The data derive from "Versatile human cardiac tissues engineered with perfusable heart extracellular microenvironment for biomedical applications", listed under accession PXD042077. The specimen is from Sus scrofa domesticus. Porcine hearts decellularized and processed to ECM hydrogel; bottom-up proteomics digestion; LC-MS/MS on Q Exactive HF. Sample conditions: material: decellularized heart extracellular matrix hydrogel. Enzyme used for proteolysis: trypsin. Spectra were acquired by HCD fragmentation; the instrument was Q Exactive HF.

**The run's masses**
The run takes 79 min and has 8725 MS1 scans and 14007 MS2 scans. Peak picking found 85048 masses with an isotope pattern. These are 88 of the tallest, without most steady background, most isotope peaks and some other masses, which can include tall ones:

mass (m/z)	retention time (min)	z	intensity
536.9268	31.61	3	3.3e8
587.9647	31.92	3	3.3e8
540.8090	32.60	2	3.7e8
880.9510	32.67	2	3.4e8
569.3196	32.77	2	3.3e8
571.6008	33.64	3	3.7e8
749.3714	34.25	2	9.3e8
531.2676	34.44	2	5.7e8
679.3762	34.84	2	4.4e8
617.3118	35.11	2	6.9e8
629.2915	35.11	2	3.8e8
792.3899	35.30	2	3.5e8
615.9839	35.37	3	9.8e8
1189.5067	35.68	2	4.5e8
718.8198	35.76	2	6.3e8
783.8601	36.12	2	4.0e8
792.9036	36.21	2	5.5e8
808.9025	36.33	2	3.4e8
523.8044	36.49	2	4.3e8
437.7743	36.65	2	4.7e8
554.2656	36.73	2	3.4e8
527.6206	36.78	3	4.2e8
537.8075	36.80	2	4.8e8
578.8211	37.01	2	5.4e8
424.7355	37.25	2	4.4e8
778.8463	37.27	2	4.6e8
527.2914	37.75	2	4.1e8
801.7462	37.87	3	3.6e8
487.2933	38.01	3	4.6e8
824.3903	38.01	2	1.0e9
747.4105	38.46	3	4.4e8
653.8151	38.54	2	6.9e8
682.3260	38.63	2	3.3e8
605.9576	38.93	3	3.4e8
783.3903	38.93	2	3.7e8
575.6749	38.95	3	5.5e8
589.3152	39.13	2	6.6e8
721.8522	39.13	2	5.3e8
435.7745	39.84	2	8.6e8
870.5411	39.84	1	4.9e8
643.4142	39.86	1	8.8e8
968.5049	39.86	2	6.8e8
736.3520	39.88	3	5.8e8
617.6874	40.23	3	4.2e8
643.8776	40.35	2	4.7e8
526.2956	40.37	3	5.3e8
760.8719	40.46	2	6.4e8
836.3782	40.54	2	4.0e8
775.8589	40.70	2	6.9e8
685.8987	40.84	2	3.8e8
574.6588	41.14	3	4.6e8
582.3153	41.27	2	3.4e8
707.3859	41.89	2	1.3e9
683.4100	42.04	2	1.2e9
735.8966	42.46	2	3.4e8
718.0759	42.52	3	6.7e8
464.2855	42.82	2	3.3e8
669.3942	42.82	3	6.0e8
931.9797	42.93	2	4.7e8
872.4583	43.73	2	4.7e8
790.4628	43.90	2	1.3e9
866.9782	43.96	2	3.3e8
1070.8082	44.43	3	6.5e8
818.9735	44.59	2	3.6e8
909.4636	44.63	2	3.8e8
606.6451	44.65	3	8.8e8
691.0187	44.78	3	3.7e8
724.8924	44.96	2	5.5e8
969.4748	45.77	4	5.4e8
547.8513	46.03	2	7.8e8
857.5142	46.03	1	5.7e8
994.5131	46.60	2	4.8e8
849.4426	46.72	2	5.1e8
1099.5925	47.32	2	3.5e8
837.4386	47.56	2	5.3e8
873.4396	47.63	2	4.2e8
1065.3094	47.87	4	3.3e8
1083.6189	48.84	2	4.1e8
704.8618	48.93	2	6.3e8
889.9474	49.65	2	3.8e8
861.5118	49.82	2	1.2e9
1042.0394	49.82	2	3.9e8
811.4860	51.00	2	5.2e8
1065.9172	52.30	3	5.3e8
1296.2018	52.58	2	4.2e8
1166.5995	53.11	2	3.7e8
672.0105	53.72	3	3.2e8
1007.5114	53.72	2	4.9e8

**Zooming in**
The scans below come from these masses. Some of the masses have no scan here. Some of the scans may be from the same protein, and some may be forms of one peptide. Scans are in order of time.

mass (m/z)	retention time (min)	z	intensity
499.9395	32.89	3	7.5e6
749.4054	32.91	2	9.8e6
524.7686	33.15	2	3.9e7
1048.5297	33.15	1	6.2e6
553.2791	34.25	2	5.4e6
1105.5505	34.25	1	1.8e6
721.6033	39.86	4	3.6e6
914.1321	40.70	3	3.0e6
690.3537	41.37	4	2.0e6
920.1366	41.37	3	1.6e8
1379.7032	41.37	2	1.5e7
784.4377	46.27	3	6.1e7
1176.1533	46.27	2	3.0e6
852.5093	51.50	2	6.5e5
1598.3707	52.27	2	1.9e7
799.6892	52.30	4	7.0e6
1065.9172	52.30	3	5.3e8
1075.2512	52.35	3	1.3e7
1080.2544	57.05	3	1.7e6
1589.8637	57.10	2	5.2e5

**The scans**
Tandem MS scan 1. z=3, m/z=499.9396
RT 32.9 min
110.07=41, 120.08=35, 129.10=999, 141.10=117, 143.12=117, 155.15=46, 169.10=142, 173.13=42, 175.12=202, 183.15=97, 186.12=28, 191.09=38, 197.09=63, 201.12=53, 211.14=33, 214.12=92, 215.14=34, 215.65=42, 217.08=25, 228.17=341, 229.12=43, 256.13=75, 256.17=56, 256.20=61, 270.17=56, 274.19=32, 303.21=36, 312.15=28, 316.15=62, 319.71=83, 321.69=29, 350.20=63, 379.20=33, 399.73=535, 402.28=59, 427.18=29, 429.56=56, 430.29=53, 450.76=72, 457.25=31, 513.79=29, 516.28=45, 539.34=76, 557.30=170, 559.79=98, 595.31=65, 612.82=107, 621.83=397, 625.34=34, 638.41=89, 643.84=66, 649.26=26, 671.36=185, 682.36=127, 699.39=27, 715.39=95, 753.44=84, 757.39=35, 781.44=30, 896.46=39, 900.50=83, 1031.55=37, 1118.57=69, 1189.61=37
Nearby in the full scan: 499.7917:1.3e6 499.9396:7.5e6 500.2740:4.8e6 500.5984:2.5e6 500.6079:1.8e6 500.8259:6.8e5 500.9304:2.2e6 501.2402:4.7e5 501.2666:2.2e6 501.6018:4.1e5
Likeliest peptide: [Carbamidomethyl]-VVESLDVGPDRVR, good, 85%
Protein: Collagen alpha-3(VI) chain (COL6A3, A0A8D0XST9)
Assignments:
129.10 → a1
173.13 → internal SL-CO
175.12 → y1
201.12 → internal SL
215.65 → y3++
217.08 → internal ES
228.17 → a2
229.12 → internal VE
256.17 → b2
274.19 → y2
316.15 → internal VES
321.69 → y5++
350.20 → y6++
399.73 → y7++
430.29 → y3
457.25 → y8++
513.79 → y9++
557.30 → y10++
612.82 → b11++
621.83 → y11++
625.34 → y5-NH3
671.36 → y12++
682.36 → y6-NH3
699.39 → y6
781.44 → y7-NH3
896.46 → y8-NH3

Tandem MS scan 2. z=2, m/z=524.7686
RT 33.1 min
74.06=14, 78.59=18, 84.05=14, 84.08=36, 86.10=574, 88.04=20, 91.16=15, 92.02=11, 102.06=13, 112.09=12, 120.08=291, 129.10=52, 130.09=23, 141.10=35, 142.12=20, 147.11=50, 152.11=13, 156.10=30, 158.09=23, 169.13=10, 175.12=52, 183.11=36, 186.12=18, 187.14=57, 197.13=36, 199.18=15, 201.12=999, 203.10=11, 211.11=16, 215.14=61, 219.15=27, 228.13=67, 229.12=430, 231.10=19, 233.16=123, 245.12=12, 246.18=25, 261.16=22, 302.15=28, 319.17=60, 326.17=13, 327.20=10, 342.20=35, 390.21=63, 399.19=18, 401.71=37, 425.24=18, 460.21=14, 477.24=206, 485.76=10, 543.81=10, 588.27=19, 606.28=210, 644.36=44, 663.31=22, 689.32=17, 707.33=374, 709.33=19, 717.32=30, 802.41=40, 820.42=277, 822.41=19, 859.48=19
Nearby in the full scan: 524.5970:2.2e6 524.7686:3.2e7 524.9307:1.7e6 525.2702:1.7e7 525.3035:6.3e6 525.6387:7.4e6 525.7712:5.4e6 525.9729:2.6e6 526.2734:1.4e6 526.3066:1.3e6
Likeliest peptide: DILTESAGSR, firm, 99%
Protein: Collagen alpha-3(VI) chain (COL6A3, A0A8D0XST9)
Assignments:
74.06 → immonium T
84.05 → immonium E-H2O
86.10 → immonium L/I
88.04 → a1
102.06 → immonium E
112.09 → immonium R-NH3
158.09 → y1-NH3
175.12 → y1
187.14 → internal LT-CO
197.13 → internal LT-H2O
201.12 → a2
203.10 → internal TE-CO
211.11 → b2-H2O
215.14 → internal LT
229.12 → b2
231.10 → internal TE
245.12 → y2-NH3
302.15 → y3-NH3
319.17 → y3
342.20 → b3
390.21 → y4
401.71 → y8-H2O++
425.24 → b4-H2O
460.21 → y5-NH3
477.24 → y5
606.28 → y6
689.32 → y7-H2O
707.33 → y7
802.41 → y8-H2O
820.42 → y8

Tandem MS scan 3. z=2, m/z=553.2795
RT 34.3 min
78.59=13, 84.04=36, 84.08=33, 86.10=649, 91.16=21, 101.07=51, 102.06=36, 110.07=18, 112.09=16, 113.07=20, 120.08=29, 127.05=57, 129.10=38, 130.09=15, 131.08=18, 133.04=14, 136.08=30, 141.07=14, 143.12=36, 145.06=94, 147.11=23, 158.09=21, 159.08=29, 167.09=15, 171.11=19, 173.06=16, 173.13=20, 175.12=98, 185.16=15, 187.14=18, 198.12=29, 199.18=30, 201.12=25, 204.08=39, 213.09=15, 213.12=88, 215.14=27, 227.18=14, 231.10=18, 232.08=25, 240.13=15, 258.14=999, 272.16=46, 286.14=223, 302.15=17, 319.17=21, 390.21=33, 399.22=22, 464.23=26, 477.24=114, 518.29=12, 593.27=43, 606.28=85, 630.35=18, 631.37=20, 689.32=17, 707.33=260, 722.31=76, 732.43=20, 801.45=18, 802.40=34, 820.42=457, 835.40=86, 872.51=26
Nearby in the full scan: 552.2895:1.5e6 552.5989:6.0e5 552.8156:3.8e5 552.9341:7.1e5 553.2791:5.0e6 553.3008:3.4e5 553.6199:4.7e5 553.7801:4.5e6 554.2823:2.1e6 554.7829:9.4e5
Compared with scan 2, the neutral mass is about 57.02 Da heavier. The peaks in common include scan 2's y1, y3, y4, y5, y6, y7 and y8. Shifted by that mass: that scan's b2 to 286.14, b3 to 399.22.
Likeliest peptide: [Carbamidomethyl]-DILTESAGSR, good, 85%
Protein: Collagen alpha-3(VI) chain (COL6A3, A0A8D0XST9)
Assignments:
84.04 → immonium E-H2O
86.10 → immonium L/I
102.06 → immonium E
112.09 → immonium R-NH3
131.08 → internal SA-CO
141.07 → internal SA-H2O
145.06 → a1
158.09 → y1-NH3
159.08 → internal SA
173.06 → b1
175.12 → y1
187.14 → internal LT-CO
199.18 → internal IL-CO
213.09 → internal TE-H2O
215.14 → internal LT
227.18 → internal IL
231.10 → internal TE
258.14 → a2
286.14 → b2
302.15 → y3-NH3
319.17 → y3
390.21 → y4
399.22 → b3
477.24 → y5
606.28 → y6
689.32 → y7-H2O
707.33 → y7
802.40 → y8-H2O
820.42 → y8

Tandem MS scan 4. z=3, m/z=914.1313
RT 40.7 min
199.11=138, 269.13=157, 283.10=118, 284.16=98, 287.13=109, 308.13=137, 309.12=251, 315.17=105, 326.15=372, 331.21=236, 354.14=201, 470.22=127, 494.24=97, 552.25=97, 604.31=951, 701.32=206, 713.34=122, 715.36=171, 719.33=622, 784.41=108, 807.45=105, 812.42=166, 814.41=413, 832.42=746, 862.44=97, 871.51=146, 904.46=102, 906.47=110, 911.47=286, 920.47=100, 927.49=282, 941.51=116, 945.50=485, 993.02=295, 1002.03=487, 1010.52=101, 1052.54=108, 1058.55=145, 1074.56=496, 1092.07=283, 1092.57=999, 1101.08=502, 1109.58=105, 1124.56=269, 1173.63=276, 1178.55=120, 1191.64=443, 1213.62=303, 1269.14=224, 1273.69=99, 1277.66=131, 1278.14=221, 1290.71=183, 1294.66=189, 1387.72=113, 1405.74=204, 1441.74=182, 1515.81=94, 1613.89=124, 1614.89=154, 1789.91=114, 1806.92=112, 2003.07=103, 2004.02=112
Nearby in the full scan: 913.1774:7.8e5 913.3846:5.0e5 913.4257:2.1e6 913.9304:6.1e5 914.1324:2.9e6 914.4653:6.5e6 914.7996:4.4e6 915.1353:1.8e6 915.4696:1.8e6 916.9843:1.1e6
Likeliest peptide: SVQN[Ammonia-loss]GAPTPVSGEKDVVFLIDGSEGVR, fair, 70%
Protein: Collagen alpha-3(VI) chain (COL6A3, A0A8D0XST9), if the peptide is right
Assignments:
199.11 → internal PT
283.10 → internal QN[Ammonia-loss]G
284.16 → internal PVS
315.17 → b3
331.21 → y3
354.14 → internal QN[Ammonia-loss]GA
470.22 → internal PVSGE
604.31 → y6
701.32 → y7-H2O
719.33 → y7
814.41 → y8-H2O
832.42 → y8
927.49 → y9-H2O
945.50 → y9
993.02 → y19-H2O++
1002.03 → y19++
1052.54 → y20++
1074.56 → y10-H2O
1092.07 → y21-H2O++
1092.57 → y10
1101.08 → y21++
1173.63 → y11-H2O
1191.64 → y11
1213.62 → y24++
1269.14 → y25-NH3++
1273.69 → y12-NH3
1290.71 → y12
1387.72 → y13-H2O
1405.74 → y13
1515.81 → y14-H2O
1789.91 → y17-NH3
1806.92 → y17

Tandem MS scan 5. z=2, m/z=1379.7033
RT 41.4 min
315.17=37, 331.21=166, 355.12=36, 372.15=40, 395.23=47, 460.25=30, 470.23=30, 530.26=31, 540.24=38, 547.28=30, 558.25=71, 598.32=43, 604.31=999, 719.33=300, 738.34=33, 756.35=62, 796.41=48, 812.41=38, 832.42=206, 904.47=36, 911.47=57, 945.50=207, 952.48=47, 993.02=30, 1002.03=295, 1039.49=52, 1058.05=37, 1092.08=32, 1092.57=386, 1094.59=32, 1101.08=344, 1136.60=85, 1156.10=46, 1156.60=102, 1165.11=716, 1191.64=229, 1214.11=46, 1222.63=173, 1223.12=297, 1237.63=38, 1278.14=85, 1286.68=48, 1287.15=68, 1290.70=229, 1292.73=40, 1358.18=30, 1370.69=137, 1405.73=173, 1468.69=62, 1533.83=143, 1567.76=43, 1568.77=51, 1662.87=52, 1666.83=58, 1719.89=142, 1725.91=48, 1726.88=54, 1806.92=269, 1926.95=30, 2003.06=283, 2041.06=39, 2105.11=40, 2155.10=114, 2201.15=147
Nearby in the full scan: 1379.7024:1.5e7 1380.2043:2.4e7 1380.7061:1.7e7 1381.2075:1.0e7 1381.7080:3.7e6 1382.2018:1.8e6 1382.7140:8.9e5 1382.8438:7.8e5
Likeliest peptide: SVQN[Deamidated]GAPTPVSGEKDVVFLIDGSEGVR, firm, 99%
Protein: Collagen alpha-3(VI) chain (COL6A3, A0A8D0XST9)
Assignments:
315.17 → b3
331.21 → y3
372.15 → internal QN[Deamidated]GA
395.23 → internal PTPV
460.25 → y4
470.23 → internal PVSGE
530.26 → y5-NH3
540.24 → b6-H2O
547.28 → y5
558.25 → b6
598.32 → internal PVSGEK
604.31 → y6
719.33 → y7
738.34 → b8-H2O
756.35 → b8
832.42 → y8
945.50 → y9
952.48 → b10
993.02 → y19-H2O++
1002.03 → y19++
1092.08 → y21-H2O++
1092.57 → y10
1101.08 → y21++
1136.60 → y22++
1156.10 → y23-H2O++
1156.60 → y23-NH3++
1165.11 → y23++
1191.64 → y11
1214.11 → y24-NH3++
1222.63 → y24++
1223.12 → y24++ iso1
1278.14 → y25-NH3++
1290.70 → y12
1370.69 → precursor-H2O++
1405.73 → y13
1468.69 → b15
1533.83 → y14
1567.76 → b16
1568.77 → b16 iso1
1662.87 → y15
1666.83 → b17
1719.89 → y16
1806.92 → y17
2003.06 → y19
2155.10 → b21
2201.15 → y21

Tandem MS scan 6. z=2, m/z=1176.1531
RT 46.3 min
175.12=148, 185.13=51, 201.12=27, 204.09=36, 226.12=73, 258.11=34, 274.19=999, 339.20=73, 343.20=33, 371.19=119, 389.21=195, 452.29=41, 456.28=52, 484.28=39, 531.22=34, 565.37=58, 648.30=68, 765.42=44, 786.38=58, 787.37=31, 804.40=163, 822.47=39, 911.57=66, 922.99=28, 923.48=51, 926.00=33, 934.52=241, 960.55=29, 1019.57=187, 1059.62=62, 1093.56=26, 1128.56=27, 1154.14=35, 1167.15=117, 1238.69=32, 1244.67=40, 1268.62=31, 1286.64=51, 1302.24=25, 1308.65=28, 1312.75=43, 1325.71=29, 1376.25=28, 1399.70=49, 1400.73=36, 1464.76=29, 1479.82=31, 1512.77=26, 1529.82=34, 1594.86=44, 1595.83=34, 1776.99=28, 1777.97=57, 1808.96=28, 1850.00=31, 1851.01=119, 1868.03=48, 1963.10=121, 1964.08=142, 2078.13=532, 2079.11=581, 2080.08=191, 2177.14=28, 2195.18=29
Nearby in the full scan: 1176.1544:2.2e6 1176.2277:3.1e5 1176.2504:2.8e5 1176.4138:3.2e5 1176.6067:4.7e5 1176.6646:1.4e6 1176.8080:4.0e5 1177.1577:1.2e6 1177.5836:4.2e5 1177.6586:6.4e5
Likeliest peptide: IAEGIPQLLIVLTADRSGDDVR, good, 90%
Protein: Collagen alpha-3(VI) chain (COL6A3, A0A8D0XST9)
Assignments:
175.12 → y1
185.13 → b2
226.12 → internal PQ
258.11 → internal AEG
274.19 → y2
339.20 → internal IPQ
343.20 → a4
371.19 → b4
389.21 → y3
452.29 → internal IPQL
456.28 → a5
484.28 → b5
565.37 → internal PQLLI
648.30 → y6
765.42 → y14++
786.38 → y7-H2O
787.37 → y7-NH3
804.40 → y7
822.47 → b8
926.00 → y17-NH3++
934.52 → y17++
1019.57 → y19++
1167.15 → precursor-H2O++
1286.64 → y12-NH3
1529.82 → y14
1851.01 → y17-NH3
1868.03 → y17
1963.10 → b19
1964.08 → y18-NH3
2078.13 → b20

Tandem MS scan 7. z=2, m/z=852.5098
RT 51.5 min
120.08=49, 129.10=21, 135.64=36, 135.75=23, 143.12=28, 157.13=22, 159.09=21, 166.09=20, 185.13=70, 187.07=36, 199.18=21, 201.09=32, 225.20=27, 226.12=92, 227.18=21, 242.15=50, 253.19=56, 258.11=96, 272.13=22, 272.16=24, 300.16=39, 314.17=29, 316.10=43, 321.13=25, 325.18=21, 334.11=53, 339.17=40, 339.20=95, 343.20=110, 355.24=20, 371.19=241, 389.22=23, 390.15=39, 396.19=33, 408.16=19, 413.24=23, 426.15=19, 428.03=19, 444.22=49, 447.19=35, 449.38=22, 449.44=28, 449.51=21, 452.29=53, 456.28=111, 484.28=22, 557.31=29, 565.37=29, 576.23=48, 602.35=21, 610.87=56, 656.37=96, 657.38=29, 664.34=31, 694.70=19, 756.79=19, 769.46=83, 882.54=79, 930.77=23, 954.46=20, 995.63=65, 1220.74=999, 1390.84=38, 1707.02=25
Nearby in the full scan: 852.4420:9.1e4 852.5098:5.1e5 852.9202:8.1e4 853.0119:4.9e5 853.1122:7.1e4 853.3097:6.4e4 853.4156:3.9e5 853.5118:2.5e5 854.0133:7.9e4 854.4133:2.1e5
Against scan 6, the neutral mass is about 647.29 Da lighter. Recurring here: scan 6's b2, b4 and b5. Moved by the same mass, divided by the ion's charge: that scan's y14 to 882.54 (y8 here), y17 to 1220.74 (y11 here), y17++ to 610.87 (y11++ here).
Likeliest peptide: IAEGIPQLLIVLTAD[Dehydrated]R, fair, 80%
Protein: Collagen alpha-3(VI) chain (COL6A3, A0A8D0XST9), if the peptide is right
Assignments:
157.13 → a2
185.13 → b2
187.07 → internal EG
199.18 → internal LL-CO
201.09 → internal AE
226.12 → internal PQ
227.18 → internal LL
242.15 → internal QL
258.11 → internal AEG
272.13 → y2
300.16 → internal EGI
314.17 → b3
339.20 → internal IPQ
355.24 → internal QLL
371.19 → b4
444.22 → y4
452.29 → internal IPQL
456.28 → a5
484.28 → b5
557.31 → y5
565.37 → internal PQLLI
602.35 → y11-NH3++
610.87 → y11++
656.37 → y6
769.46 → y7
882.54 → y8
995.63 → y9
1220.74 → y11
1390.84 → y13

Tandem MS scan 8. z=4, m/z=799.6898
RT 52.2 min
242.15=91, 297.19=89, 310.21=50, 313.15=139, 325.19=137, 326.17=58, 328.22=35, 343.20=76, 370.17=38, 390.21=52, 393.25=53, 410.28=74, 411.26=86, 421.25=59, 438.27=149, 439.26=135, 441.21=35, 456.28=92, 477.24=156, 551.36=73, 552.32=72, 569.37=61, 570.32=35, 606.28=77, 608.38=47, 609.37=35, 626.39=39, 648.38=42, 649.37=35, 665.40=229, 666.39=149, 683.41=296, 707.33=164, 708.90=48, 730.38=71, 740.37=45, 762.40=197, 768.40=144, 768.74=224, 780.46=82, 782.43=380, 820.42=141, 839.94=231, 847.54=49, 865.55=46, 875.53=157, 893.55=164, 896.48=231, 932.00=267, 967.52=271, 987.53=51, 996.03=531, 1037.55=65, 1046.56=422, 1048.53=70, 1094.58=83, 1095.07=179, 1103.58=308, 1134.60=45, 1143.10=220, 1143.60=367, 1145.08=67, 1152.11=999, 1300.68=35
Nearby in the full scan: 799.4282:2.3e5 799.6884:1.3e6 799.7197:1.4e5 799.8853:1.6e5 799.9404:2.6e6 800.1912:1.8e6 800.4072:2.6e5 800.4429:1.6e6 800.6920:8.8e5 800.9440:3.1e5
Compared with scan 3, this peptide measures about 2090.19 Da heavier. Recurring here: scan 3's y4, y5, y6, y7 and y8.
Likeliest peptide: QLTLLGGPIPNTGAALDFVLRDILTESAGSR, firm, 99%
Protein: Collagen alpha-3(VI) chain (COL6A3, A0A8D0XST9)
Assignments:
242.15 → b2
310.21 → internal LTL-H2O
313.15 → internal PNT
325.19 → b3-H2O
326.17 → b3-NH3
328.22 → internal LTL
343.20 → b3
370.17 → internal PNTG
390.21 → y4
438.27 → b4-H2O
439.26 → b4-NH3
441.21 → internal PNTGA
456.28 → b4
477.24 → y5
551.36 → b5-H2O
569.37 → b5
606.28 → y6
608.38 → b6-H2O
626.39 → b6
665.40 → b7-H2O
683.41 → b7
707.33 → y7
708.90 → y13++
768.40 → y22+++
768.74 → y22+++ iso1
780.46 → b8
782.43 → y14++
820.42 → y8
839.94 → y15++
865.55 → a9
875.53 → b9-H2O
893.55 → b9
896.48 → y16++
932.00 → y17++
967.52 → y18++
987.53 → y19-NH3++
996.03 → y19++
1037.55 → y20-H2O++
1046.56 → y20++
1048.53 → y10
1094.58 → y21-H2O++
1095.07 → y21-NH3++
1103.58 → y21++
1143.10 → y22-H2O++
1143.60 → y22-NH3++
1152.11 → y22++
1300.68 → y12-NH3

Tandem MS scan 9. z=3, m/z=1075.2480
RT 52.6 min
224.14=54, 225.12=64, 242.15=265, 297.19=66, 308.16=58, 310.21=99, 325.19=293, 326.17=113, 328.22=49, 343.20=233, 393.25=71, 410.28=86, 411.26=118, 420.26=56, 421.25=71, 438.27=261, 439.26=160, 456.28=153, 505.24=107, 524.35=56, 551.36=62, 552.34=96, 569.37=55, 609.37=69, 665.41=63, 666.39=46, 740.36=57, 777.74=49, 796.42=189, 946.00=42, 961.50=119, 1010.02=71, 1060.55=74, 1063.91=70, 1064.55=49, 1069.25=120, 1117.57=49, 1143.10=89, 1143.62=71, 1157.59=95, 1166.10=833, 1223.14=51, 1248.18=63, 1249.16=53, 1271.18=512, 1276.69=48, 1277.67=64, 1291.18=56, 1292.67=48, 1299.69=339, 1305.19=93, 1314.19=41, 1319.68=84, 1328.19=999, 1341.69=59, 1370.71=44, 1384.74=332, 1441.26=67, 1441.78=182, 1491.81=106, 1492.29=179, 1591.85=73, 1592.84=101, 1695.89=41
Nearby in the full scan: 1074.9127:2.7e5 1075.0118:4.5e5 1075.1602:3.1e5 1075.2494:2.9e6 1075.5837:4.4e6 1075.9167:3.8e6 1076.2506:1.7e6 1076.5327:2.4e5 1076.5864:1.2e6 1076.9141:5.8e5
Likeliest peptide: QLTLLGGPIPNTGAALDFVLRDILTESAGS[Formyl]R, speculative, 20%; else QLTLLGGPIPNTGAALDFVLRDILTES[Formyl]AGSR, speculative, 20%
Too few site-determining ions to place the modification firmly.
Protein: Collagen alpha-3(VI) chain (COL6A3, A0A8D0XST9), if the peptide is right
Assignments for the leading candidate:
224.14 → b2-H2O
225.12 → b2-NH3
242.15 → b2
310.21 → internal LTL-H2O
325.19 → b3-H2O
326.17 → b3-NH3
328.22 → internal LTL
343.20 → b3
438.27 → b4-H2O
439.26 → b4-NH3
456.28 → b4
505.24 → y5
551.36 → b5-H2O
552.34 → b5-NH3
569.37 → b5
609.37 → b6-NH3
665.41 → b7-H2O
666.39 → b7-NH3
796.42 → y14++
946.00 → y17++
961.50 → y9
1010.02 → y19++
1060.55 → y20++
1069.25 → precursor-H2O+++
1117.57 → y21++
1157.59 → y22-NH3++
1166.10 → y22++
1271.18 → y24++
1291.18 → y25-NH3++
1299.69 → y25++
1319.68 → y26-NH3++
1328.19 → y26++
1384.74 → y27++
1441.26 → y28++
1491.81 → y29++
1591.85 → y14

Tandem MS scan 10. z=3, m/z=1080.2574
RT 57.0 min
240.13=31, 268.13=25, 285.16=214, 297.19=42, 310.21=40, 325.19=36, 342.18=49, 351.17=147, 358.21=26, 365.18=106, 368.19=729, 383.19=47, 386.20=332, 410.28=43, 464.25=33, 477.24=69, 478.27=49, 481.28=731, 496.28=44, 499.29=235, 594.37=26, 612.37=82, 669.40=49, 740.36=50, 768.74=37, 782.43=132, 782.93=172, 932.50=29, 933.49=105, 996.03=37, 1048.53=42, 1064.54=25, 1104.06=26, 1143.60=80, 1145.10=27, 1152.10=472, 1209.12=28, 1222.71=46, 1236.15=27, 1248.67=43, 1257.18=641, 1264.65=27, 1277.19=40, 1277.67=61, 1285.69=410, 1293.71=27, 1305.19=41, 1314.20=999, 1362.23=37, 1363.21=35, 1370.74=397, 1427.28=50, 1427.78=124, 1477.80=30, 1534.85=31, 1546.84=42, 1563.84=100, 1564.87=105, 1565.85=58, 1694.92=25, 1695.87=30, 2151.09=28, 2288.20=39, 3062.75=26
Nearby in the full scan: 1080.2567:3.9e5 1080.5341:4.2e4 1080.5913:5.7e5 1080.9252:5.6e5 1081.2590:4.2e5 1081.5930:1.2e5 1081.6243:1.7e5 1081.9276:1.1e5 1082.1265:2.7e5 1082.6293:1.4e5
Likeliest peptide: [Carbamyl]-QLTLLGGPIPNTGAALDFVLRDILTESAGSR, tentative, 40%
Protein: Collagen alpha-3(VI) chain (COL6A3, A0A8D0XST9), if the peptide is right
Assignments:
268.13 → b2-NH3
285.16 → b2
325.19 → internal IPN
358.21 → a3
368.19 → b3-H2O
386.20 → b3
477.24 → y5
481.28 → b4-H2O
499.29 → b4
594.37 → b5-H2O
612.37 → b5
669.40 → b6
782.43 → y14++
782.93 → y14++ iso1
933.49 → y9
996.03 → y19++
1048.53 → y10
1143.60 → y22-NH3++
1145.10 → b22-NH3++
1152.10 → y22++
1248.67 → y24-NH3++
1257.18 → y24++
1277.19 → y25-NH3++
1285.69 → y25++
1305.19 → y26-H2O++
1314.20 → y26++
1362.23 → y27-NH3++
1370.74 → y27++
1427.28 → y28++
1427.78 → y28++ iso1
1477.80 → y29++
1546.84 → y14-NH3
1563.84 → y14

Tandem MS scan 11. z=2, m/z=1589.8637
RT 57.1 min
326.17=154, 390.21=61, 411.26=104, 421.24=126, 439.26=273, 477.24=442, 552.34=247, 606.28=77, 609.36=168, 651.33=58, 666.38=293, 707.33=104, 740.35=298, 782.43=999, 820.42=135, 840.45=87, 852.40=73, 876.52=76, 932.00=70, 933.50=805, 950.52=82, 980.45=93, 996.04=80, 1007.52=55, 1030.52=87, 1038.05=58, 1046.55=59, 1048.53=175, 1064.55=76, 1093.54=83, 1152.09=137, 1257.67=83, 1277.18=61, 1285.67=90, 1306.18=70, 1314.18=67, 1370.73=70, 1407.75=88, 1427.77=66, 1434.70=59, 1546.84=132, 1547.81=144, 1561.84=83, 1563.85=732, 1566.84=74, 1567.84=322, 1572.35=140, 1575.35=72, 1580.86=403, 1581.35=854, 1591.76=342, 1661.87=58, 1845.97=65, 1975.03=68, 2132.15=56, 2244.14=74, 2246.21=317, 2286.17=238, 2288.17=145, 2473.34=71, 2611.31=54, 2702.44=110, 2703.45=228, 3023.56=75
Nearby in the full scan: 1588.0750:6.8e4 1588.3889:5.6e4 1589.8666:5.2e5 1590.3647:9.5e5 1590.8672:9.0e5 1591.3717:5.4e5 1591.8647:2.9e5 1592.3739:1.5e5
Relative to scan 8, the neutral mass is about 17.02 Da lighter. Shared peaks include that scan's y6, y7, y8, y10, y17++, y19++, y20++ and y22++. Moved by the same mass: scan 8's b4 to 439.26, b5 to 552.34, b6 to 609.36, b7 to 666.38, b9 to 876.52.
Likeliest peptide: [Gln->pyro-Glu]-QLTLLGGPIPNTGAALDFVLRDILTESAGSR, firm, 99%
Protein: Collagen alpha-3(VI) chain (COL6A3, A0A8D0XST9)
Assignments:
326.17 → b3
390.21 → y4
411.26 → a4
421.24 → b4-H2O
439.26 → b4
477.24 → y5
552.34 → b5
606.28 → y6
609.36 → b6
666.38 → b7
707.33 → y7
820.42 → y8
876.52 → b9
932.00 → y17++
933.50 → y9
996.04 → y19++
1030.52 → y10-H2O
1038.05 → y20-NH3++
1046.55 → y20++
1048.53 → y10
1152.09 → y22++
1277.18 → y25-NH3++
1285.67 → y25++
1314.18 → y26++
1370.73 → y27++
1546.84 → y14-NH3
1563.85 → y14
1580.86 → precursor-H2O++
1581.35 → precursor-NH3++
1661.87 → y15-NH3
1845.97 → y17-NH3
2246.21 → b22
2286.17 → y22-NH3
2702.44 → b26
2703.45 → b26 iso1

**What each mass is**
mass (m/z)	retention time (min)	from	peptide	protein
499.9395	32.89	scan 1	[Carbamidomethyl]-VVESLDVGPDRVR	COL6A3
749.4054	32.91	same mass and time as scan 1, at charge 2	[Carbamidomethyl]-VVESLDVGPDRVR	COL6A3
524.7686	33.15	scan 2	DILTESAGSR	COL6A3
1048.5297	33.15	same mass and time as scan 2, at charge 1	DILTESAGSR	COL6A3
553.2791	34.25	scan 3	[Carbamidomethyl]-DILTESAGSR	COL6A3
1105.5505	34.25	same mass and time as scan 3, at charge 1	[Carbamidomethyl]-DILTESAGSR	COL6A3
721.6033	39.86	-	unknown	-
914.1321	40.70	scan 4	SVQN[Ammonia-loss]GAPTPVSGEKDVVFLIDGSEGVR (uncertain)	COL6A3, if the peptide is right
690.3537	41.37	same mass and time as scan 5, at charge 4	SVQN[Deamidated]GAPTPVSGEKDVVFLIDGSEGVR	COL6A3
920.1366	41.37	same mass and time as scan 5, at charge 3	SVQN[Deamidated]GAPTPVSGEKDVVFLIDGSEGVR	COL6A3
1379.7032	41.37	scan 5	SVQN[Deamidated]GAPTPVSGEKDVVFLIDGSEGVR	COL6A3
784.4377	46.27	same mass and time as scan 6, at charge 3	IAEGIPQLLIVLTADRSGDDVR	COL6A3
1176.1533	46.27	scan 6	IAEGIPQLLIVLTADRSGDDVR	COL6A3
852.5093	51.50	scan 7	IAEGIPQLLIVLTAD[Dehydrated]R (uncertain)	COL6A3, if the peptide is right
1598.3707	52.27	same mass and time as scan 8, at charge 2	QLTLLGGPIPNTGAALDFVLRDILTESAGSR	COL6A3
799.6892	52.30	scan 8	QLTLLGGPIPNTGAALDFVLRDILTESAGSR	COL6A3
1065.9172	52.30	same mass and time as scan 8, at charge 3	QLTLLGGPIPNTGAALDFVLRDILTESAGSR	COL6A3
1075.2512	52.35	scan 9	QLTLLGGPIPNTGAALDFVLRDILTESAGS[Formyl]R (only a guess)	COL6A3, if the peptide is right
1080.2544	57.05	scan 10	[Carbamyl]-QLTLLGGPIPNTGAALDFVLRDILTESAGSR (only a guess)	COL6A3, if the peptide is right
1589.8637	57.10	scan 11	[Gln->pyro-Glu]-QLTLLGGPIPNTGAALDFVLRDILTESAGSR	COL6A3

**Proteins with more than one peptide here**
- Scans 1, 2, 3, 5, 6, 8 and 11: 5 peptides of Collagen alpha-3(VI) chain (COL6A3, A0A8D0XST9). These scans cover residues 1014-1040, 1053-1065 and 1096-1148 of its 3191 residues. Scans 4, 7, 9 and 10 may belong here too.